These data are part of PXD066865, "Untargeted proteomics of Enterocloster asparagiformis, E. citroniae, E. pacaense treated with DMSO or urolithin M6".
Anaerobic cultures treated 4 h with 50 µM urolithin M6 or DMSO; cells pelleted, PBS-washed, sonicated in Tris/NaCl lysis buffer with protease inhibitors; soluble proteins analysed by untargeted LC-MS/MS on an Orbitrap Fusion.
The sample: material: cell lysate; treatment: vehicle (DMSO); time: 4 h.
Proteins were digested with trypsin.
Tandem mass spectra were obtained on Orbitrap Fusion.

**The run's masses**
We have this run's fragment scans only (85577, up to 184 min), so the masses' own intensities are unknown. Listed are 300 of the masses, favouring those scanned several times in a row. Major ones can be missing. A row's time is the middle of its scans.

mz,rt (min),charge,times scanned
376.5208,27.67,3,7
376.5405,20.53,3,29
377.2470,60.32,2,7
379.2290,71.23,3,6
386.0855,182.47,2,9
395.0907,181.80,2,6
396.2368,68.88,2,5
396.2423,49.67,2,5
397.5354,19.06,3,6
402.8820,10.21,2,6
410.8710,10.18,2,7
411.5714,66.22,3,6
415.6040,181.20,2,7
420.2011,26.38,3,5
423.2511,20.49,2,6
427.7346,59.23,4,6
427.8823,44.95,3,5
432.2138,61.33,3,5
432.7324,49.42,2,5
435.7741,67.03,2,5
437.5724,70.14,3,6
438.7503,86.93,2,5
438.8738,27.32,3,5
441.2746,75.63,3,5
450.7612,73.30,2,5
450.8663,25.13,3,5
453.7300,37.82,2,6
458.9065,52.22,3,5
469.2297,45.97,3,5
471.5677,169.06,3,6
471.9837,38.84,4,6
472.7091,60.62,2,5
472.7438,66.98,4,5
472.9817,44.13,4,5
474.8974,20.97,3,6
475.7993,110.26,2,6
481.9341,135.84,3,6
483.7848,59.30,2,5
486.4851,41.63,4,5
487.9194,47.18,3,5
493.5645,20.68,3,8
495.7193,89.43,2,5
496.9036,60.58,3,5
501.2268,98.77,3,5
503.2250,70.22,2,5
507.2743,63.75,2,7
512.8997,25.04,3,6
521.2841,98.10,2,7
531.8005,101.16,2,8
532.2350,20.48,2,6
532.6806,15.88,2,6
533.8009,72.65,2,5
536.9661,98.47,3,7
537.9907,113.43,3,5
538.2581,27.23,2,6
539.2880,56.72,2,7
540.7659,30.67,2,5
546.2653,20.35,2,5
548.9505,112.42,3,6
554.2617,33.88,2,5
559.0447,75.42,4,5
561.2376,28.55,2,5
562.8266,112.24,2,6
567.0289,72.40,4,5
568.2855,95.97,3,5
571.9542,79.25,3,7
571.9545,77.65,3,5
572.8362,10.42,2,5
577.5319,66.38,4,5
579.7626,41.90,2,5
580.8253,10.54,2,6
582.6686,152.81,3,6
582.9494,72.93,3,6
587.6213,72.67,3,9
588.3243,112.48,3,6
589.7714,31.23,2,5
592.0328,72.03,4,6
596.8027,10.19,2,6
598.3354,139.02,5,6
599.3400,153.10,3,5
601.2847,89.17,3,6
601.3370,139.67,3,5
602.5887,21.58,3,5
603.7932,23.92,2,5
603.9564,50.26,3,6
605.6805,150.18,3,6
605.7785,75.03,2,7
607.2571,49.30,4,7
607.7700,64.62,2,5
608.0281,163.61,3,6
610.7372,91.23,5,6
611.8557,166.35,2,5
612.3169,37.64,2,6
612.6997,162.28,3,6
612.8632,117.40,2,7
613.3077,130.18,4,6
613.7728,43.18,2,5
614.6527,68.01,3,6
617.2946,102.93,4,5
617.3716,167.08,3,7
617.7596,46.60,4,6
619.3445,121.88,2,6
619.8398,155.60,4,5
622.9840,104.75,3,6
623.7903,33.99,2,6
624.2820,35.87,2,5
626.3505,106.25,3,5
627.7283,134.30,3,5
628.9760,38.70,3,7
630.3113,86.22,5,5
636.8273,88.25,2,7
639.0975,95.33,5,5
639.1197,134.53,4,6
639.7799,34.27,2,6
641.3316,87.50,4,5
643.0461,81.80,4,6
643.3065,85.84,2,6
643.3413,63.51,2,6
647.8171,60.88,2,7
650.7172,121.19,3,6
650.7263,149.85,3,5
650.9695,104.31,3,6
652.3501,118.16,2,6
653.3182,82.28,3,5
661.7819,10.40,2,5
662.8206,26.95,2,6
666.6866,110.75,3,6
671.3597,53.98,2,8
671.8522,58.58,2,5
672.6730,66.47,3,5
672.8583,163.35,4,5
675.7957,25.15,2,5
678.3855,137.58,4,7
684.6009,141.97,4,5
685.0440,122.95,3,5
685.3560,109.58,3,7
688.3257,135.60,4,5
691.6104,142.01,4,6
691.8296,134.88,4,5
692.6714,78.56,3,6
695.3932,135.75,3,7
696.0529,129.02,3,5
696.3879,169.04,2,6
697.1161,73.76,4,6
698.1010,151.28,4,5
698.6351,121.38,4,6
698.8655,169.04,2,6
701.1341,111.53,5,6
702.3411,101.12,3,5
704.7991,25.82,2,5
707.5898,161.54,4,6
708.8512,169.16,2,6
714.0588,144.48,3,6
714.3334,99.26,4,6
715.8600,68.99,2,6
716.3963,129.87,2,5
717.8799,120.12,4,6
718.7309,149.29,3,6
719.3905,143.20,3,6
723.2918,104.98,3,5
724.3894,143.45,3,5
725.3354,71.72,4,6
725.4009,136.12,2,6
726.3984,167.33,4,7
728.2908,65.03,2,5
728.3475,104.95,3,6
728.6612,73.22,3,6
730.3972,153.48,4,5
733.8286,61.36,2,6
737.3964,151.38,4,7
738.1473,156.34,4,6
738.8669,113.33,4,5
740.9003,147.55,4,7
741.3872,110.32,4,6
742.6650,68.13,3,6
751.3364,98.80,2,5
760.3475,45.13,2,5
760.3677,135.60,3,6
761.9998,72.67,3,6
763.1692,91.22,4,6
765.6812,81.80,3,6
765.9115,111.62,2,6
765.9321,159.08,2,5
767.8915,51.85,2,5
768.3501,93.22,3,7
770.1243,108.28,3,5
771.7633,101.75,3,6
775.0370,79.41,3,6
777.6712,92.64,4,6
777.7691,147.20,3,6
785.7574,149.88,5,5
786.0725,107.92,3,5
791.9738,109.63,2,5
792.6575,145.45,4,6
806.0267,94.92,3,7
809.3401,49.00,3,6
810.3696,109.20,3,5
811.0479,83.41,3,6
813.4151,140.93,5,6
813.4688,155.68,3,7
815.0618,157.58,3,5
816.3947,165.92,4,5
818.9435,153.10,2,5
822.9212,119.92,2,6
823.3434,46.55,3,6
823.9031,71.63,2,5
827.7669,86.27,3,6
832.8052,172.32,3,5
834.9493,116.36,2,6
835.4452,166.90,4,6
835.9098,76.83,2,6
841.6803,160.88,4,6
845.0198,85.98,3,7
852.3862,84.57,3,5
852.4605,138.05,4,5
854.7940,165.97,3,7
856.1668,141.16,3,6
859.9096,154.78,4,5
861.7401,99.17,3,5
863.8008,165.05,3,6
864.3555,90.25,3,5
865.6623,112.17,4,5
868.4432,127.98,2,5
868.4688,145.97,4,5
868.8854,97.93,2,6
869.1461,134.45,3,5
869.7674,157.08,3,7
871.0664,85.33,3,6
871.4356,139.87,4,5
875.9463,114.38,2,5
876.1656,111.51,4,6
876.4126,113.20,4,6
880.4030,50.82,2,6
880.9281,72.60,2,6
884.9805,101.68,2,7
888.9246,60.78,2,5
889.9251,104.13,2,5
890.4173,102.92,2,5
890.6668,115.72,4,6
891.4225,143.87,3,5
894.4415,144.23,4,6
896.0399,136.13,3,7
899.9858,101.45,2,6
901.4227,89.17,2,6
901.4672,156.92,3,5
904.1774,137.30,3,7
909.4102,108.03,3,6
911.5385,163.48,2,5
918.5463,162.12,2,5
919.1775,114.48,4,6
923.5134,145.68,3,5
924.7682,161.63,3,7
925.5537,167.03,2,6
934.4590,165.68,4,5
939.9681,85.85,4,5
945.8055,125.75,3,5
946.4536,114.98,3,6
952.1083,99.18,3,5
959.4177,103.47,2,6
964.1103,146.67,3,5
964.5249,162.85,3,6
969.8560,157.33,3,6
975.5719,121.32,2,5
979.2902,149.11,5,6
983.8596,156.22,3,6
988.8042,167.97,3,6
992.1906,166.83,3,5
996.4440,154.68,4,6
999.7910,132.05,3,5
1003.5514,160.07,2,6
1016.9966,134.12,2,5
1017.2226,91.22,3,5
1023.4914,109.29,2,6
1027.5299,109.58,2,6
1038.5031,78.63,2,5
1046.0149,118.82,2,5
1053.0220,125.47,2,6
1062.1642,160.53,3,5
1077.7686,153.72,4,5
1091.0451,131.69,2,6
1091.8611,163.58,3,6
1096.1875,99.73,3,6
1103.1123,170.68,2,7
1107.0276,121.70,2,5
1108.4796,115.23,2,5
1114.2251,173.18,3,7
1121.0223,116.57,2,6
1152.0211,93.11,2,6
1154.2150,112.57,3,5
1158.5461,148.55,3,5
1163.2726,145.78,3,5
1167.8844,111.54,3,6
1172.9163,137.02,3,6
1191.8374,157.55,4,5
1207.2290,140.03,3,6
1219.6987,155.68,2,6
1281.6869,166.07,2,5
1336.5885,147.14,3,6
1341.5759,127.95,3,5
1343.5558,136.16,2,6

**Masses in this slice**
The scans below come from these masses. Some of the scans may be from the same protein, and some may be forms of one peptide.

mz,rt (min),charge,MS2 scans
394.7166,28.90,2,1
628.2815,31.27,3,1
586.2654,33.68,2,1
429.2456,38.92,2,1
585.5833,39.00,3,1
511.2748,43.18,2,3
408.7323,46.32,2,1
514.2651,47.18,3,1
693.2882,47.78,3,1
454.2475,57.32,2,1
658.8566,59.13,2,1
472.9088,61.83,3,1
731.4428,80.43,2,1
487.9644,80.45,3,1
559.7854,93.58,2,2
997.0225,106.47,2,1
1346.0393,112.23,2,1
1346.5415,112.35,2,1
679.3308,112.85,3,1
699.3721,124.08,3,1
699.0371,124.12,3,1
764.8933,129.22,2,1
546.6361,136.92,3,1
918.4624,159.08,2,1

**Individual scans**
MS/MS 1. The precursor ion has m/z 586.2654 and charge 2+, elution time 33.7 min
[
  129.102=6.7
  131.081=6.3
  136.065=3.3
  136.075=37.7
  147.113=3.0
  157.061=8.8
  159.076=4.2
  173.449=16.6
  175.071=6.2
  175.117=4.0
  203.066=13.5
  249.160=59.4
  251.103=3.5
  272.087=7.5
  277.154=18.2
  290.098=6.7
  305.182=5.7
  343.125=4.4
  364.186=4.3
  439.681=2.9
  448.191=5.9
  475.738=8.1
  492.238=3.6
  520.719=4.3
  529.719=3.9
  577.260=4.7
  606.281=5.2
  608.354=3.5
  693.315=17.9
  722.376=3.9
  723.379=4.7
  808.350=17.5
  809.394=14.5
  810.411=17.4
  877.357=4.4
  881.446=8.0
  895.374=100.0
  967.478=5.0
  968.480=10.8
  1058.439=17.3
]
Proposed sequence: unidentified

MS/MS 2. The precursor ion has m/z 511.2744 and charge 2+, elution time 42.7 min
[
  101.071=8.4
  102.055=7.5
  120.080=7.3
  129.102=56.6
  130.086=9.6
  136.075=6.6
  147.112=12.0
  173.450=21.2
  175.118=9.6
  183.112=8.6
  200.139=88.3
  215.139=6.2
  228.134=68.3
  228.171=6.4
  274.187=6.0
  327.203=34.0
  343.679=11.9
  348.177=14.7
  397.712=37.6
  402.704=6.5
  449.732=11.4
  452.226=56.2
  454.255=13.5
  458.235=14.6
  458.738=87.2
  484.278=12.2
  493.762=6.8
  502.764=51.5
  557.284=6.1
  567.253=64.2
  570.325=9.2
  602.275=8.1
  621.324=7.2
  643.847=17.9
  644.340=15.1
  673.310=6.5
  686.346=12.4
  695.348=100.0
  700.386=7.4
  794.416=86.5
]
Proposed sequence: NLVKDYGGR
Estimated confidence: firm
Protein: ABC-2 type transport system ATP-binding protein (ABID13_000506, A0AA41FF10, Enterocloster citroniae)
Labelled peaks: y6 695.348, a2 200.139, y7 794.416, b2 228.134, y5 567.253, y4 452.226, prec-NH3(2+) 502.764, y7(2+) 397.712, b3 327.203, y6(2+) 348.177, y8(2+) 454.255, y1 175.118, b5 570.325, imm. Y 136.075, internal-VK 228.171

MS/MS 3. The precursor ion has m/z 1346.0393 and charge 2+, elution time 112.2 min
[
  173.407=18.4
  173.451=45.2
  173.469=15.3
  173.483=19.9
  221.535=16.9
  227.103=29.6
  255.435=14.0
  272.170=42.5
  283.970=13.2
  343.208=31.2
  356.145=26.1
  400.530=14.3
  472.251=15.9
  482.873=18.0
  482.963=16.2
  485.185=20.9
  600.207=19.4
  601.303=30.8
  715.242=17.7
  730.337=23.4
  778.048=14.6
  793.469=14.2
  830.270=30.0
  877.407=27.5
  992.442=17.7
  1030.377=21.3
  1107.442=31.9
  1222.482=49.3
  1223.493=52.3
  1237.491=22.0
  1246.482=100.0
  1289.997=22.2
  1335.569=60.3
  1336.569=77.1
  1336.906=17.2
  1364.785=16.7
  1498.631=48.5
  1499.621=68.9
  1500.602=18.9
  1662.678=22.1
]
Proposed sequence: LSPEEEDDDYYLDDDFEEEAPR
Estimated confidence: firm
Protein: Cell division protein SepF (sepF, A0A3E2VI42, Enterocloster citroniae)
Labelled peaks: y11 iso1 1336.569, y11 1335.569, y10 iso1 1223.493, y10 1222.482, y12 1498.631, y2 272.170, y9 1107.442, y3 343.208, y5 601.303, y7 877.407, internal-PEE 356.145, y6 730.337, y20-NH3(2+) 1237.491, b9 1030.377, internal-PEEE 485.185, internal-PEEEDD 715.242, y8 992.442, y4 472.251

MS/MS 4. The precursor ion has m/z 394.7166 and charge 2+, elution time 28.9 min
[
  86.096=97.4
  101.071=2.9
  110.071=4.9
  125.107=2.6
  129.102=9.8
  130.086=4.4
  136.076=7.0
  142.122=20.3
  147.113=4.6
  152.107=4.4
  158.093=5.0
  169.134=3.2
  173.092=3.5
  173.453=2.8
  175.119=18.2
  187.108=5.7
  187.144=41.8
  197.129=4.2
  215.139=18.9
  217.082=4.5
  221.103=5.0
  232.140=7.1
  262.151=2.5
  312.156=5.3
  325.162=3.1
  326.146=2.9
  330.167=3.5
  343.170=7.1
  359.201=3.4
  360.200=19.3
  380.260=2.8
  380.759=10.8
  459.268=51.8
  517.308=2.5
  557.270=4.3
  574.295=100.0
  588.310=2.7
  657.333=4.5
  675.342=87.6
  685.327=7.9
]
Proposed sequence: ITDVQGR
Estimated confidence: firm
Protein: ABC-2 type transport system ATP-binding protein (ABID13_000506, A0AA41FF10, Enterocloster citroniae)
Labelled peaks: y5 574.295, imm. L/I 86.096, y6 675.342, y4 459.268, a2 187.144, y3 360.200, b2 215.139, y1 175.119, y2 232.140, y3-NH3 343.170, b3-H2O 312.156, y1-NH3 158.093, internal-TD 217.082, y6-H2O 657.333, y5-NH3 557.270, b2-H2O 197.129, b3 330.167, imm. Q 101.071

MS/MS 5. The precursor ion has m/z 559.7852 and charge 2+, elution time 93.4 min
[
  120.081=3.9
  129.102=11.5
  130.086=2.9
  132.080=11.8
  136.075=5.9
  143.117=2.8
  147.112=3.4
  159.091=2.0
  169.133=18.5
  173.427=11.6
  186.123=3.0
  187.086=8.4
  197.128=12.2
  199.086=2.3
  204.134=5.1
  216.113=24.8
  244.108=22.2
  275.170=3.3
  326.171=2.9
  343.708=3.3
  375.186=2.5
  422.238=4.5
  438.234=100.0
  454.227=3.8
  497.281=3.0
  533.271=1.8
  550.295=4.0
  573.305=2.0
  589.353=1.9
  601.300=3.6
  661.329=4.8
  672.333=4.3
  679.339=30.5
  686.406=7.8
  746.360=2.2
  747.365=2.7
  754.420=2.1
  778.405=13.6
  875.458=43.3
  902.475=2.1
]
Proposed sequence: GWPVEQFAGK
Estimated confidence: firm
Protein: Sulfite reductase, subunit B (asrB, C0D1V8, [Clostridium] asparagiforme)
Labelled peaks: y8(2+) 438.234, y8 875.458, y6 679.339, a2 216.113, b2 244.108, internal-PV-CO 169.133, y7 778.405, internal-PV 197.128, y1-H2O 129.102, y2 204.134, y6-H2O 661.329, y4 422.238, internal-PVEQFA 672.333, y5 550.295, imm. F 120.081, internal-PVEQ 454.227, internal-PVEQF 601.300, y1 147.112, y3 275.170, y2-H2O 186.123, internal-PVE 326.171, y1-NH3 130.086, imm. W 159.091, y5-NH3 533.271

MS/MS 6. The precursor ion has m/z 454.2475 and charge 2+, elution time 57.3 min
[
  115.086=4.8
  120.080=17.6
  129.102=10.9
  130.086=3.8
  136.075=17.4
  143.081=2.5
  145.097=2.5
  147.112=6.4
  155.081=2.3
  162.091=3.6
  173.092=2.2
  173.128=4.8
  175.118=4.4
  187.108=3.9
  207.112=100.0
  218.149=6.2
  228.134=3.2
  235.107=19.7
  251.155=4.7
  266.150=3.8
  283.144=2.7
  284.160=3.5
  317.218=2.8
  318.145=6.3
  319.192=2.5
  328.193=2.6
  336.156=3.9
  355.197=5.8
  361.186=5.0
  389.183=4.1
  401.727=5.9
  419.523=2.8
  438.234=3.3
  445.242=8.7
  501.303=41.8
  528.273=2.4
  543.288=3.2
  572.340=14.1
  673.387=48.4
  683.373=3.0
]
Proposed sequence: SFTAPSVAK
Estimated confidence: firm
Protein: Phenylalanine--tRNA ligase beta subunit (pheT, A0ABV1DFG8, Enterocloster hominis)
Labelled peaks: a2 207.112, y7 673.387, y5 501.303, b2 235.107, imm. F 120.080, y6 572.340, y1-H2O 129.102, prec-H2O(2+) 445.242, y1 147.112, b3-H2O 318.145, y2 218.149, y8-H2O(2+) 401.727, internal-APSV 355.197, y5(2+) 251.155, b4-H2O 389.183, b3 336.156, internal-SV 187.108, internal-PSV-H2O 266.150, y1-NH3 130.086, internal-PSV 284.160, y3 317.218, y7-H2O(2+) 328.193, internal-TA-CO 145.097, internal-TA-H2O 155.081, internal-TA 173.092

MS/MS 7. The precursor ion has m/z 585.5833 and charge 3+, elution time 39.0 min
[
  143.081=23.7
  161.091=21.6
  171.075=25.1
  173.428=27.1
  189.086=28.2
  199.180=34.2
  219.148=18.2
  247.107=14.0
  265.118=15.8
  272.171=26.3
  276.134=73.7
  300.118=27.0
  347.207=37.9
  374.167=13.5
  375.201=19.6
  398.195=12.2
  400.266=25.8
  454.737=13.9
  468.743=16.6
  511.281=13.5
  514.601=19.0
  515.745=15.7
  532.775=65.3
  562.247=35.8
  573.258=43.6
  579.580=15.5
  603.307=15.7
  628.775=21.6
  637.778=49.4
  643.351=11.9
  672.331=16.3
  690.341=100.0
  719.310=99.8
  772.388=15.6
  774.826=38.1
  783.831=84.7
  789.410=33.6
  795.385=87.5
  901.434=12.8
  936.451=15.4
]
Proposed sequence: STEYEDEEEQDKPR
Estimated confidence: firm
Protein: Cell division protein SepF (sepF, A0A3E2VI42, Enterocloster citroniae)
Labelled peaks: y11(2+) 719.310, y12(2+) 783.831, y10(2+) 637.778, y9(2+) 573.258, y12-H2O(2+) 774.826, b2 189.086, b3-H2O 300.118, y2 272.171, y3 400.266, b2-H2O 171.075, y10-H2O(2+) 628.775, a2 161.091, y8(2+) 515.745, y6 772.388, prec-H2O(3+) 579.580, y7 901.434, y5 643.351

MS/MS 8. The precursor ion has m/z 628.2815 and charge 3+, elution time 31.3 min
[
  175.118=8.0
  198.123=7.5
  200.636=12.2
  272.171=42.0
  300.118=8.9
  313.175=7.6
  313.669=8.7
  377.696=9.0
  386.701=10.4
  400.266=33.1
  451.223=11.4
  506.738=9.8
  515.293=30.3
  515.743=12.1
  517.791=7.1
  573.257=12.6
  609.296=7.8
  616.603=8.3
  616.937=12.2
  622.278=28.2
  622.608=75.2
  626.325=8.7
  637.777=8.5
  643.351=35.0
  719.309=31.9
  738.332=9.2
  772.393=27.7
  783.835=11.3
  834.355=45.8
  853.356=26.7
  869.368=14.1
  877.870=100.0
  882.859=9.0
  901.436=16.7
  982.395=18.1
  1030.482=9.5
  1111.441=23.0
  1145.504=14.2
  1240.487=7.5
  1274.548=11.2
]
Compared with scan 7, this peptide measures about 128.09 Da heavier. Recurring here: scan 7's y5, y6, y7, y8(2+), y9(2+), y10(2+), y11(2+) and y12(2+).
Proposed sequence: KSTEYEDEEEQDKPR
Estimated confidence: firm
Protein: Cell division protein SepF (sepF, A0A3E2VI42, Enterocloster citroniae)
Labelled peaks: y14(2+) 877.870, prec-NH3(3+) 622.608, y13(2+) 834.355, y2 272.171, y5 643.351, y3 400.266, y11(2+) 719.309, y4 515.293, prec-H2O(3+) 622.278, y6 772.393, b7 853.356, b9 1111.441, b8 982.395, y7 901.436, y9 1145.504, y9(2+) 573.257, y3(2+) 200.636, y8(2+) 515.743, y7(2+) 451.223, y12(2+) 783.835, y10 1274.548, y6(2+) 386.701, y8-H2O(2+) 506.738, y8 1030.482, b6 738.332, y6-H2O(2+) 377.696, y5-NH3 626.325, y5-NH3(2+) 313.669, y10(2+) 637.777, y1 175.118, y5-H2O(2+) 313.175, b10 1240.487, b2-H2O 198.123

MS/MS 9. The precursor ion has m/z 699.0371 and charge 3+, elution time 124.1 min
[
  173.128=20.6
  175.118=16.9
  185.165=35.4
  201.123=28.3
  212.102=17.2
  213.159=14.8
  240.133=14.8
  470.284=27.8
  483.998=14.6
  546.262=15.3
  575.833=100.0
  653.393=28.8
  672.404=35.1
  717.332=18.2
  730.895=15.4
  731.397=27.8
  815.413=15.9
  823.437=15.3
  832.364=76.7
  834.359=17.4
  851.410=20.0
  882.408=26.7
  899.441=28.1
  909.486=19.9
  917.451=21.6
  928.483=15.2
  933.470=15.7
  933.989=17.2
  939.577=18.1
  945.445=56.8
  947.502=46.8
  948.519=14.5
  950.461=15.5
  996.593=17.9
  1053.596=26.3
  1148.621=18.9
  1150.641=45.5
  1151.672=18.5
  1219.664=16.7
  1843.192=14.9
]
Proposed sequence: FHDGFIDIPGGPGLGIQLNK
Estimated confidence: good
Protein: Galactonate dehydratase (dgoD, A0A3E2VDW1, Enterocloster citroniae)
Labelled peaks: y12(2+) 575.833, b7 832.364, b8 945.445, y12 1150.641, y6 672.404, y9(2+) 470.284, y11 1053.596, a8 917.451, b6 717.332, y9 939.577, y10 996.593, internal-PGG 212.102

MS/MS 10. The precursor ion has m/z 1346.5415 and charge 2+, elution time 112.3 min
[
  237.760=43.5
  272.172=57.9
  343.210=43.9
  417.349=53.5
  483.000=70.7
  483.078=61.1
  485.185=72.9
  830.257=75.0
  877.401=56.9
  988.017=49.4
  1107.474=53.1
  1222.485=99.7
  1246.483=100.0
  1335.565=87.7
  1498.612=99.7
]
Proposed sequence: LSPEEEDDDYYLDDDFEEEAPR picked at isotope +1
Estimated confidence: good
Protein: Cell division protein SepF (sepF, A0A3E2VI42, Enterocloster citroniae)
Labelled peaks: y10 1222.485, y12 1498.612, y11 1335.565, internal-PEEE 485.185, y2 272.172, y7 877.401, y9 1107.474, y3 343.210

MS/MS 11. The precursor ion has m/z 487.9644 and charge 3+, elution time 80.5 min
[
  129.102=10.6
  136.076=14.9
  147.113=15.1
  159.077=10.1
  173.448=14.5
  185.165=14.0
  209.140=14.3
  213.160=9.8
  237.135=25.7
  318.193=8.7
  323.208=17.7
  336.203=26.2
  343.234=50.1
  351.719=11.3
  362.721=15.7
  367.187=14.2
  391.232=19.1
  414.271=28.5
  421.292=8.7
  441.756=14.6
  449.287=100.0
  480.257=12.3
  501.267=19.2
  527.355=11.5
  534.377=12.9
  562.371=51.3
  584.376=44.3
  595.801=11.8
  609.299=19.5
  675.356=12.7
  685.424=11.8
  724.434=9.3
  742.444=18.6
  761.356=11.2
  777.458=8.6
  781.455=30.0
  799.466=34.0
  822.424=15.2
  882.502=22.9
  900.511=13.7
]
Proposed sequence: HVVLITGGTGLAPVK
Estimated confidence: firm
Protein: Sulfite reductase, subunit B (asrB, C0D1V8, [Clostridium] asparagiforme)
Labelled peaks: b4 449.287, b5 562.371, y3 343.234, y6 584.376, y9 799.466, y9-H2O 781.455, y4 414.271, b3 336.203, b2 237.135, y10-H2O 882.502, y9-H2O(2+) 391.232, y8 742.444, b6-H2O(2+) 323.208, y8-H2O(2+) 362.721, y1 147.113, y10-H2O(2+) 441.756, a2 209.140, internal-VL-CO 185.165, y10 900.511, a5 534.377, y7 685.424, y5 527.355, b7-H2O(2+) 351.719, y1-H2O 129.102, internal-TG 159.077, internal-VL 213.160, y8-H2O 724.434, b3-H2O 318.193, a4 421.292, b8 777.458

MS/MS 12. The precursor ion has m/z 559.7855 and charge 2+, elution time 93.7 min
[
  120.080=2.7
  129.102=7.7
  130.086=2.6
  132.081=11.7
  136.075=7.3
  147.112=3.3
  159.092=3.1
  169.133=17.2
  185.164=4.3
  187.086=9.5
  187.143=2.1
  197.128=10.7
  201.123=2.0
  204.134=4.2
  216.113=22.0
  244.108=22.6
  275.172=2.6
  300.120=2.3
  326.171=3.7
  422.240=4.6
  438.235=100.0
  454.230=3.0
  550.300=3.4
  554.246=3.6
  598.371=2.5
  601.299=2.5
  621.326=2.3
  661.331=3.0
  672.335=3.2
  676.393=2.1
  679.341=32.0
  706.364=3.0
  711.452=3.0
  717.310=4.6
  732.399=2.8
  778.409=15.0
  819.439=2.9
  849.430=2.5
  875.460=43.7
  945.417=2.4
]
Same precursor as scan 5 and at about the same time. Recurring here: scan 5's y2, y3, y4, y5, y6, y7, y8 and y8(2+).
Proposed sequence: GWPVEQFAGK
Estimated confidence: firm
Protein: Sulfite reductase, subunit B (asrB, C0D1V8, [Clostridium] asparagiforme)
Labelled peaks: y8(2+) 438.235, y8 875.460, y6 679.341, b2 244.108, a2 216.113, internal-PV-CO 169.133, y7 778.409, internal-PV 197.128, y1-H2O 129.102, y4 422.240, y2 204.134, internal-PVE 326.171, y5 550.300, y1 147.112, internal-PVEQFA 672.335, imm. W 159.092, y6-H2O 661.331, internal-PVEQ 454.230, imm. F 120.080, y1-NH3 130.086, y3 275.172, internal-PVEQF 601.299
Likely co-fragmented peptide: IKDTYLDLYYDEK (3+, m/z 560.28): y4 554.246, b5 621.326, y5 717.310, b7 849.430, y7 945.417

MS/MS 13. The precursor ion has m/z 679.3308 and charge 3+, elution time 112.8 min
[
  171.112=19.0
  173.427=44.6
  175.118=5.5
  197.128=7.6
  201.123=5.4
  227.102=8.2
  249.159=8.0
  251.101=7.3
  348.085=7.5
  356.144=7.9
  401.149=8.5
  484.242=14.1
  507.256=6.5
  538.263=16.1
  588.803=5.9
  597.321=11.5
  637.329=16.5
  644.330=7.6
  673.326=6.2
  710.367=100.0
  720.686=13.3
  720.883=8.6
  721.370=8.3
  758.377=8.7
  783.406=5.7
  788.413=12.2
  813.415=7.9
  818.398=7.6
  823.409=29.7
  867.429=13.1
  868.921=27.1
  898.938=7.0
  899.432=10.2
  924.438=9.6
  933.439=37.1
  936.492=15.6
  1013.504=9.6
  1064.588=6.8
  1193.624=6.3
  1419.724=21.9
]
Proposed sequence: AVEC[+58.0055]GVPEEKIWVSFER
Estimated confidence: good
Protein: Sulfite reductase, subunit B (asrB, C0D1V8, [Clostridium] asparagiforme)
Labelled peaks: y11(2+) 710.367, y15(2+) 933.439, y6 823.409, y14(2+) 868.921, y11 1419.724, b2 171.112, y5 637.329, y4 538.263, y7 936.492, internal-PEEK 484.242, y13(2+) 788.413, y9(2+) 597.321, y15-H2O(2+) 924.438, internal-PE 227.102, internal-PEE 356.144, internal-VP 197.128, internal-EC[+58.0055]G 348.085, y8 1064.588, y9 1193.624, prec-H2O(3+) 673.326, y9-NH3(2+) 588.803, internal-PEEKIW 783.406, y1 175.118

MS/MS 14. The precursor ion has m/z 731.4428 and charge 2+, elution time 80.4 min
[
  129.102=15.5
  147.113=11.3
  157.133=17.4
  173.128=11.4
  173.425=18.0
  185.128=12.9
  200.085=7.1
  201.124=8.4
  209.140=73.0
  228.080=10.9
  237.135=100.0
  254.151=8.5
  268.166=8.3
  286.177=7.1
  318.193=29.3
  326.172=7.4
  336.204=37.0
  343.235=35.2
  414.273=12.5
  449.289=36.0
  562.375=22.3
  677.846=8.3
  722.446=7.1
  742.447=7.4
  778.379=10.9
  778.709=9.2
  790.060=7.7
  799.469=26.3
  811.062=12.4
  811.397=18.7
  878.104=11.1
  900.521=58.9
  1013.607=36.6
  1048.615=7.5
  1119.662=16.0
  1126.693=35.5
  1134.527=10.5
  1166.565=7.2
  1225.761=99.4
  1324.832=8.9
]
The same neutral mass as scan 11, in a different charge state and at about the same time. The peaks in common include scan 11's b4, b5, y1, y3, y4, y8, y9 and y10.
Proposed sequence: HVVLITGGTGLAPVK
Estimated confidence: firm
Protein: Sulfite reductase, subunit B (asrB, C0D1V8, [Clostridium] asparagiforme)
Labelled peaks: b2 237.135, y13 1225.761, a2 209.140, y10 900.521, b3 336.204, y11 1013.607, b4 449.289, y12 1126.693, y3 343.235, b3-H2O 318.193, y9 799.469, b5 562.375, internal-LA-CO 157.133, b12 1119.662, y1-H2O 129.102, internal-LA 185.128, y4 414.273, y1 147.113, y14 1324.832, internal-APV 268.166, b11 1048.615, y8 742.447, prec-H2O(2+) 722.446

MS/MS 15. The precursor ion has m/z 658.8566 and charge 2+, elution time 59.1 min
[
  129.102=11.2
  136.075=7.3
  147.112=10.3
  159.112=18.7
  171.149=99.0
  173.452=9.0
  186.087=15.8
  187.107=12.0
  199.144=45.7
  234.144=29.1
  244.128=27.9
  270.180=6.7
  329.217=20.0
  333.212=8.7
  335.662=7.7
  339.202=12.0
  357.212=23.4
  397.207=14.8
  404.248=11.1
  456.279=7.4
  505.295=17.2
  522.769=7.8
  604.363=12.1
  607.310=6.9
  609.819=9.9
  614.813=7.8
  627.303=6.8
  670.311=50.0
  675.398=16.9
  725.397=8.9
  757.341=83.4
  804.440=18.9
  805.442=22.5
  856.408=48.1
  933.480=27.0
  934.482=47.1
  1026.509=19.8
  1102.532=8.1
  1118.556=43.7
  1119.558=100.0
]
Proposed sequence: VVGQEEAVTAVSK
Estimated confidence: firm
Protein: ATPase family associated with various cellular activities (AAA) (CLOSTASPAR_03183, C0D1P4, [Clostridium] asparagiforme)
Labelled peaks: a2 171.149, b2 199.144, y11 1118.556, y2 234.144, y9 933.480, y8 804.440, y5 505.295, y7 675.398, y6 604.363, y1-H2O 129.102, y4 404.248, y1 147.112, y3 333.212, y10-NH3(2+) 522.769

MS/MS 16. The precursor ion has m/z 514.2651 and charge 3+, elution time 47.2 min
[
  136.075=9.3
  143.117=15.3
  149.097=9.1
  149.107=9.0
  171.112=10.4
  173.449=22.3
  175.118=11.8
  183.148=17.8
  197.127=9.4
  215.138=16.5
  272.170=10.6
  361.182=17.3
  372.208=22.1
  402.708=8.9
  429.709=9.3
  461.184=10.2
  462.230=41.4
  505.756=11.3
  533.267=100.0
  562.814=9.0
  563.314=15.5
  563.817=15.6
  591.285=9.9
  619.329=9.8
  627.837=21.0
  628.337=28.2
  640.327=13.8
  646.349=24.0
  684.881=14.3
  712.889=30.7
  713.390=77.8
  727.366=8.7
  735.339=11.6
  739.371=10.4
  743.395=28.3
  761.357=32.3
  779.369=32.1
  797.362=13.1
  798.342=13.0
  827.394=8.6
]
Proposed sequence: EIAGHTSTPIATGER picked at isotope +1
Estimated confidence: good
Protein: Galactonate dehydratase (dgoD, A0A3E2VDW1, Enterocloster citroniae)
Labelled peaks: y5 533.267, y4 462.230, b8-H2O 779.369, y7 743.395, y6-H2O 628.337, y6 646.349, y7(2+) 372.208, y3 361.182, a2 215.138, y13-H2O(2+) 640.327, y1 175.118, b6-H2O 591.285

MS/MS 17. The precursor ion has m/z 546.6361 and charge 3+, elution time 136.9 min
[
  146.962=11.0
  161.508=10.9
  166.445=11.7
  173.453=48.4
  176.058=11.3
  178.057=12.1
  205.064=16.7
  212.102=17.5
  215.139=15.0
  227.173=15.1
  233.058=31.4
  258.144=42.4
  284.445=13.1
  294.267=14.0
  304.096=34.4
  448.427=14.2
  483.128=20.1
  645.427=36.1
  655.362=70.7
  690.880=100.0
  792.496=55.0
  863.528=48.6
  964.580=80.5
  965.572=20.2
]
Proposed sequence: SGLAC[+58.0055]ALTAFSGILKK
Estimated confidence: good
Protein: Peptidase dimerization domain protein (CLOSTASPAR_00157, C0CT59, [Clostridium] asparagiforme)
Labelled peaks: y13(2+) 690.880, y9 964.580, y12(2+) 655.362, y7 792.496, y8 863.528, b3 258.144, y6 645.427, internal-AC[+58.0055]A 304.096, internal-AC[+58.0055] 233.058, internal-AC[+58.0055]-CO 205.064, internal-IL 227.173, internal-LT 215.139

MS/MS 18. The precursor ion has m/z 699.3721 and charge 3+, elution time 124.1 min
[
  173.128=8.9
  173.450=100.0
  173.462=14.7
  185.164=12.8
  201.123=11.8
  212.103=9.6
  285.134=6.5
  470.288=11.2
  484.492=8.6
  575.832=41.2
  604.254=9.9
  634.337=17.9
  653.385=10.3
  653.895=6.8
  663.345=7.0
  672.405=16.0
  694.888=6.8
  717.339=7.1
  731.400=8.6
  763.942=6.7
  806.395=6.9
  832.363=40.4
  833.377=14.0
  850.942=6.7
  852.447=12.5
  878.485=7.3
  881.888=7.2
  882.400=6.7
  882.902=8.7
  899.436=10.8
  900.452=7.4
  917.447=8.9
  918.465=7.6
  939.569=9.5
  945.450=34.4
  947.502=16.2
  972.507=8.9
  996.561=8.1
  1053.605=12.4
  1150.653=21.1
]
Proposed sequence: FHDGFIDIPGGPGLGIQLNK picked at isotope +1
Estimated confidence: good
Protein: Galactonate dehydratase (dgoD, A0A3E2VDW1, Enterocloster citroniae)
Labelled peaks: y12(2+) 575.832, b7 832.363, b8 945.450, y12 1150.653, y6 672.405, y11 1053.605, y9(2+) 470.288, b5 604.254, internal-PGG 212.103, y9 939.569, a8 917.447, b6 717.339, b2 285.134

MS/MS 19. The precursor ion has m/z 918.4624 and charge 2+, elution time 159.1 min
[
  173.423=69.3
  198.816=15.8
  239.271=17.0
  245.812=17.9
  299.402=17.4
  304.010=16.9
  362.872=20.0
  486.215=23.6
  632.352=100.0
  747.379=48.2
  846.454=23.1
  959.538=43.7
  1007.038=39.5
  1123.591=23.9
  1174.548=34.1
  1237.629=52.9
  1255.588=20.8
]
Proposed sequence: EGADLLDYLVDPNVFR
Estimated confidence: good
Protein: Galactonate dehydratase (dgoD, A0A3E2VDW1, Enterocloster citroniae)
Labelled peaks: y5 632.352, y10 1237.629, y6 747.379, y8 959.538, b5 486.215, y7 846.454

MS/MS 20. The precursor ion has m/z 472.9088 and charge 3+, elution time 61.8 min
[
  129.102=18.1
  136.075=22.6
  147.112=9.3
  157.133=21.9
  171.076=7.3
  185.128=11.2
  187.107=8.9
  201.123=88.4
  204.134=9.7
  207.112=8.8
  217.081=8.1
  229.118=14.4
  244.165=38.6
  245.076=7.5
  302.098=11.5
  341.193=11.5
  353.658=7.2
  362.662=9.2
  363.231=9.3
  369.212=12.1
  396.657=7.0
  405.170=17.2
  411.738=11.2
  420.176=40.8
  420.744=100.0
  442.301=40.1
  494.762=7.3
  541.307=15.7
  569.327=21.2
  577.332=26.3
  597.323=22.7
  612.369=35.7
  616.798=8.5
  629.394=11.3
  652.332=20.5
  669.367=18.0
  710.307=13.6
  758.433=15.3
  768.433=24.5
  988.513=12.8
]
Proposed sequence: LADEGYVQSIHGK
Estimated confidence: tentative
Next best: LADEGYVQSLHGK, tentative
Leucine and isoleucine cannot be told apart here.
Protein: Trehalose operon repressor (treR, A0AA41FCY4, Enterocloster citroniae)
Labelled peaks, taking the likeliest candidate: y7 768.433, imm. Y 136.075, a2 157.133, y1-H2O 129.102, y6 669.367, y5 541.307, y9 988.513, internal-DEG 302.098, y3 341.193, b2 185.128, y2 204.134, y1 147.112, y2-NH3 187.107, y11(2+) 616.798, y9(2+) 494.762

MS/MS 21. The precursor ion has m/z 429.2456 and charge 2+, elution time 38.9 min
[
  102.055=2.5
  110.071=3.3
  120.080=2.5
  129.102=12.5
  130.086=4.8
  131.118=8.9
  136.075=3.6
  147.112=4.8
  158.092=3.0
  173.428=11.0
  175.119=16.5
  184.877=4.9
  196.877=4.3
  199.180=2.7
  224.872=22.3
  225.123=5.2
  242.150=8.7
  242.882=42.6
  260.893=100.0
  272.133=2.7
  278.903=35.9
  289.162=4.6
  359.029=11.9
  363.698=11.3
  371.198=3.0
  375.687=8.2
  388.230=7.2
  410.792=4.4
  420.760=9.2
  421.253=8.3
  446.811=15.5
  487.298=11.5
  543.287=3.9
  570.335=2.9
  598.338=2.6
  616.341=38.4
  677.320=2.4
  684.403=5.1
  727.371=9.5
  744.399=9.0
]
Proposed sequence: IQEVVNR
Estimated confidence: firm
Protein: Galactonate dehydratase (dgoD, A0A3E2VDW1, Enterocloster citroniae)
Labelled peaks: y5 616.341, y1 175.119, y4 487.298, y6-H2O(2+) 363.698, y6-NH3 727.371, y6 744.399, b2 242.150, y3 388.230, b2-NH3 225.123, y2 289.162, y1-NH3 158.092, y2-NH3 272.133, imm. E 102.055

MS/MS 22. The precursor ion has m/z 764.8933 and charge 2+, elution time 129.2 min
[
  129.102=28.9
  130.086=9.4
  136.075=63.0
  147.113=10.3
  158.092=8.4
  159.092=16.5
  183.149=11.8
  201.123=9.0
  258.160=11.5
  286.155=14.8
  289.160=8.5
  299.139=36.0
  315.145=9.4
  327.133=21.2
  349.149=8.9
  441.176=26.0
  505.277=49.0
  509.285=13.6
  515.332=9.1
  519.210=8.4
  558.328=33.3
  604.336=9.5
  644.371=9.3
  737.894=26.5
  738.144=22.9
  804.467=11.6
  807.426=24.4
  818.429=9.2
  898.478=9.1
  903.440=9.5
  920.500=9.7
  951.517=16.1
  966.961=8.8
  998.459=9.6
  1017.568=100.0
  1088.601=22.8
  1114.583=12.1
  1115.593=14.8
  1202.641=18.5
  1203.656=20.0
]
Proposed sequence: YYNAPIYELLGGR
Estimated confidence: firm
Protein: Galactonate dehydratase (dgoD, A0A3E2VDW1, Enterocloster citroniae)
Labelled peaks: y9 1017.568, imm. Y 136.075, a2 299.139, b3 441.176, y7 807.426, y10 1088.601, b2 327.133, y11 1202.641, y9(2+) 509.285, y8 920.500, y6 644.371, y5 515.332, internal-YNA 349.149, y3 289.160, y1-NH3 158.092

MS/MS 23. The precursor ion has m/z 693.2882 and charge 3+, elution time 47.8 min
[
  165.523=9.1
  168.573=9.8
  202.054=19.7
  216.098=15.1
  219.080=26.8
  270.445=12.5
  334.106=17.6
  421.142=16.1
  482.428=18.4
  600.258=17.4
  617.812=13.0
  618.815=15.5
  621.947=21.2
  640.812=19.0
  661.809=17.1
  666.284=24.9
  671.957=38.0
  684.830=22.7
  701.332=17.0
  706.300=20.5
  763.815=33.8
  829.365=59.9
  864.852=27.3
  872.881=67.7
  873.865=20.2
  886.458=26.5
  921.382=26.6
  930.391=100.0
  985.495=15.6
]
Proposed sequence: AM[Oxidation]DSPTQEKEDETHESDL
Estimated confidence: good
Protein: ABC-2 type transport system ATP-binding protein (ABID13_000506, A0AA41FF10, Enterocloster citroniae)
Labelled peaks: y16(2+) 930.391, y15(2+) 872.881, y14(2+) 829.365, prec-CH4SO(3+) 671.957, b2 219.080, y16-H2O(2+) 921.382, y11(2+) 666.284, b3 334.106, y5 600.258, b4 421.142

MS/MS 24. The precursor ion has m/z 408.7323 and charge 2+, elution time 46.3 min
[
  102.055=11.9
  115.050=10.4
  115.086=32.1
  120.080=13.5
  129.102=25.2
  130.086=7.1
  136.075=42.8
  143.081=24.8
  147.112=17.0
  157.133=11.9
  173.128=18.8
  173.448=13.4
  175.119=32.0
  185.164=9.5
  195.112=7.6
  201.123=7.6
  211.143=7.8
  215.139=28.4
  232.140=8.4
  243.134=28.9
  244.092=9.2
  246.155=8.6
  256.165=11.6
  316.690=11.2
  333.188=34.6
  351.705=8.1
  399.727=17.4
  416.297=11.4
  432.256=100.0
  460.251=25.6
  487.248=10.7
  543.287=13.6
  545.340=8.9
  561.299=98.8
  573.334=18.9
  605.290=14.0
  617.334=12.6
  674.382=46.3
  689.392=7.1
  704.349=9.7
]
Proposed sequence: AALEVTGR
Estimated confidence: firm
Protein: Peptidase dimerization domain protein (CLOSTASPAR_00157, C0CT59, [Clostridium] asparagiforme)
Labelled peaks: y4 432.256, y5 561.299, y6 674.382, y3 333.188, a2 115.086, y1 175.119, internal-LE 243.134, internal-LE-CO 215.139, b2 143.081, internal-VT-CO 173.128, prec-H2O(2+) 399.727, y5-H2O 543.287, imm. E 102.055, b3 256.165, y2 232.140, internal-VT 201.123

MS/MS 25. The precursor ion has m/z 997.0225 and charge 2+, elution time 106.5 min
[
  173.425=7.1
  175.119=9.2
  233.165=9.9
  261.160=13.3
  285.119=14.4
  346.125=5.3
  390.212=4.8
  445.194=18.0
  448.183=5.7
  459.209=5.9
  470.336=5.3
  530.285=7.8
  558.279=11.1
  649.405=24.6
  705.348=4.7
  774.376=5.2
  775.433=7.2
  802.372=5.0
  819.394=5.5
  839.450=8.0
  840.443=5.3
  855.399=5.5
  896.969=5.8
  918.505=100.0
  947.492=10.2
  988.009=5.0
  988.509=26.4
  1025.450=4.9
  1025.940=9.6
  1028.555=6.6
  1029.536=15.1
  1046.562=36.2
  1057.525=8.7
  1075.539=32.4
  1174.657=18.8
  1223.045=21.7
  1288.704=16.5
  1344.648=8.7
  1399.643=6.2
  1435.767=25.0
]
Proposed sequence: VTDEIFNKQPGDTLFLR
Estimated confidence: firm
Protein: Sulfite reductase, subunit B (asrB, C0D1V8, [Clostridium] asparagiforme)
Labelled peaks: y8 918.505, y9 1046.562, b9 1075.539, prec-NH3(2+) 988.509, y12 1435.767, y5 649.405, y10 1174.657, b4 445.194, y11 1288.704, y9-NH3 1029.536, internal-IF 261.160, b5 558.279, b8 947.492, internal-IF-CO 233.165, y1 175.119, b9-H2O 1057.525, b12 1344.648, y14(2+) 839.450, a5 530.285, y9-H2O 1028.555, internal-TDEI 459.209, y15(2+) 896.969, b7 819.394, internal-TDE 346.125, prec-H2O(2+) 988.009, b7-NH3 802.372, internal-FNK 390.212, b6 705.348

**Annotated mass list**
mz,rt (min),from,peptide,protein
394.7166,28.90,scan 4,ITDVQGR,ABC-2 type transport system ATP-binding protein (A0AA41FF10)
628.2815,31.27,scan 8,KSTEYEDEEEQDKPR,sepF
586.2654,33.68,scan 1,not assigned,-
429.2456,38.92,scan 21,IQEVVNR,dgoD
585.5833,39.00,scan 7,STEYEDEEEQDKPR,sepF
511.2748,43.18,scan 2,NLVKDYGGR,ABC-2 type transport system ATP-binding protein (A0AA41FF10)
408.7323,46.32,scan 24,AALEVTGR,Peptidase dimerization domain protein (C0CT59)
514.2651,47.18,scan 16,EIAGHTSTPIATGER picked at isotope +1,dgoD
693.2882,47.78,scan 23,AM[Oxidation]DSPTQEKEDETHESDL,ABC-2 type transport system ATP-binding protein (A0AA41FF10)
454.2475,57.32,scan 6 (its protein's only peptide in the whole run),SFTAPSVAK,pheT (rests on one peptide)
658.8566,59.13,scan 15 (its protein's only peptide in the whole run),VVGQEEAVTAVSK,ATPase family associated with various cellular activities (AAA) (C0D1P4) (rests on one peptide)
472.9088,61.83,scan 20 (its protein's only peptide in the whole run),LADEGYVQSIHGK (I or L uncertain),treR (rests on one peptide)
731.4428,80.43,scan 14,HVVLITGGTGLAPVK,asrB
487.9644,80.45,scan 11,HVVLITGGTGLAPVK,asrB
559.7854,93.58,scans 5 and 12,GWPVEQFAGK,asrB
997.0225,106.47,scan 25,VTDEIFNKQPGDTLFLR,asrB
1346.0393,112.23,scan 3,LSPEEEDDDYYLDDDFEEEAPR,sepF
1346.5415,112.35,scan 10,LSPEEEDDDYYLDDDFEEEAPR picked at isotope +1,sepF
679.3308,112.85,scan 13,AVEC[+58.0055]GVPEEKIWVSFER,asrB
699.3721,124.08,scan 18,FHDGFIDIPGGPGLGIQLNK picked at isotope +1,dgoD
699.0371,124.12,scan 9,FHDGFIDIPGGPGLGIQLNK,dgoD
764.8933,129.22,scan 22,YYNAPIYELLGGR,dgoD
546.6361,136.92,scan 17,SGLAC[+58.0055]ALTAFSGILKK,Peptidase dimerization domain protein (C0CT59)
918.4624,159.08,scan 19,EGADLLDYLVDPNVFR,dgoD

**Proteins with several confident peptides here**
- Scans 2, 4 and 23: 3 peptides of ABC-2 type transport system ATP-binding protein (ABID13_000506, A0AA41FF10, Enterocloster citroniae). These scans cover residues 6-14, 122-128 and 354-371 of its 371 residues.
- Scans 3, 7, 8 and 10: 3 peptides of Cell division protein SepF (sepF, A0A3E2VI42, Enterocloster citroniae). These scans cover residues 13-34 and 41-55 of its 169 residues.
- Scans 5, 11, 12, 13, 14 and 25: 4 peptides of Sulfite reductase, subunit B (asrB, C0D1V8, [Clostridium] asparagiforme). These scans cover residues 71-87, 93-117 and 211-227 of its 263 residues.
- Scans 9, 16, 18, 19, 21 and 22: 5 peptides of Galactonate dehydratase (dgoD, A0A3E2VDW1, Enterocloster citroniae). These scans cover residues 97-109, 160-166, 222-236 and 320-355 of its 383 residues.
- Scans 17 and 24: 2 peptides of Peptidase dimerization domain protein (CLOSTASPAR_00157, C0CT59, [Clostridium] asparagiforme). These scans cover residues 143-158 and 349-356 of its 422 residues.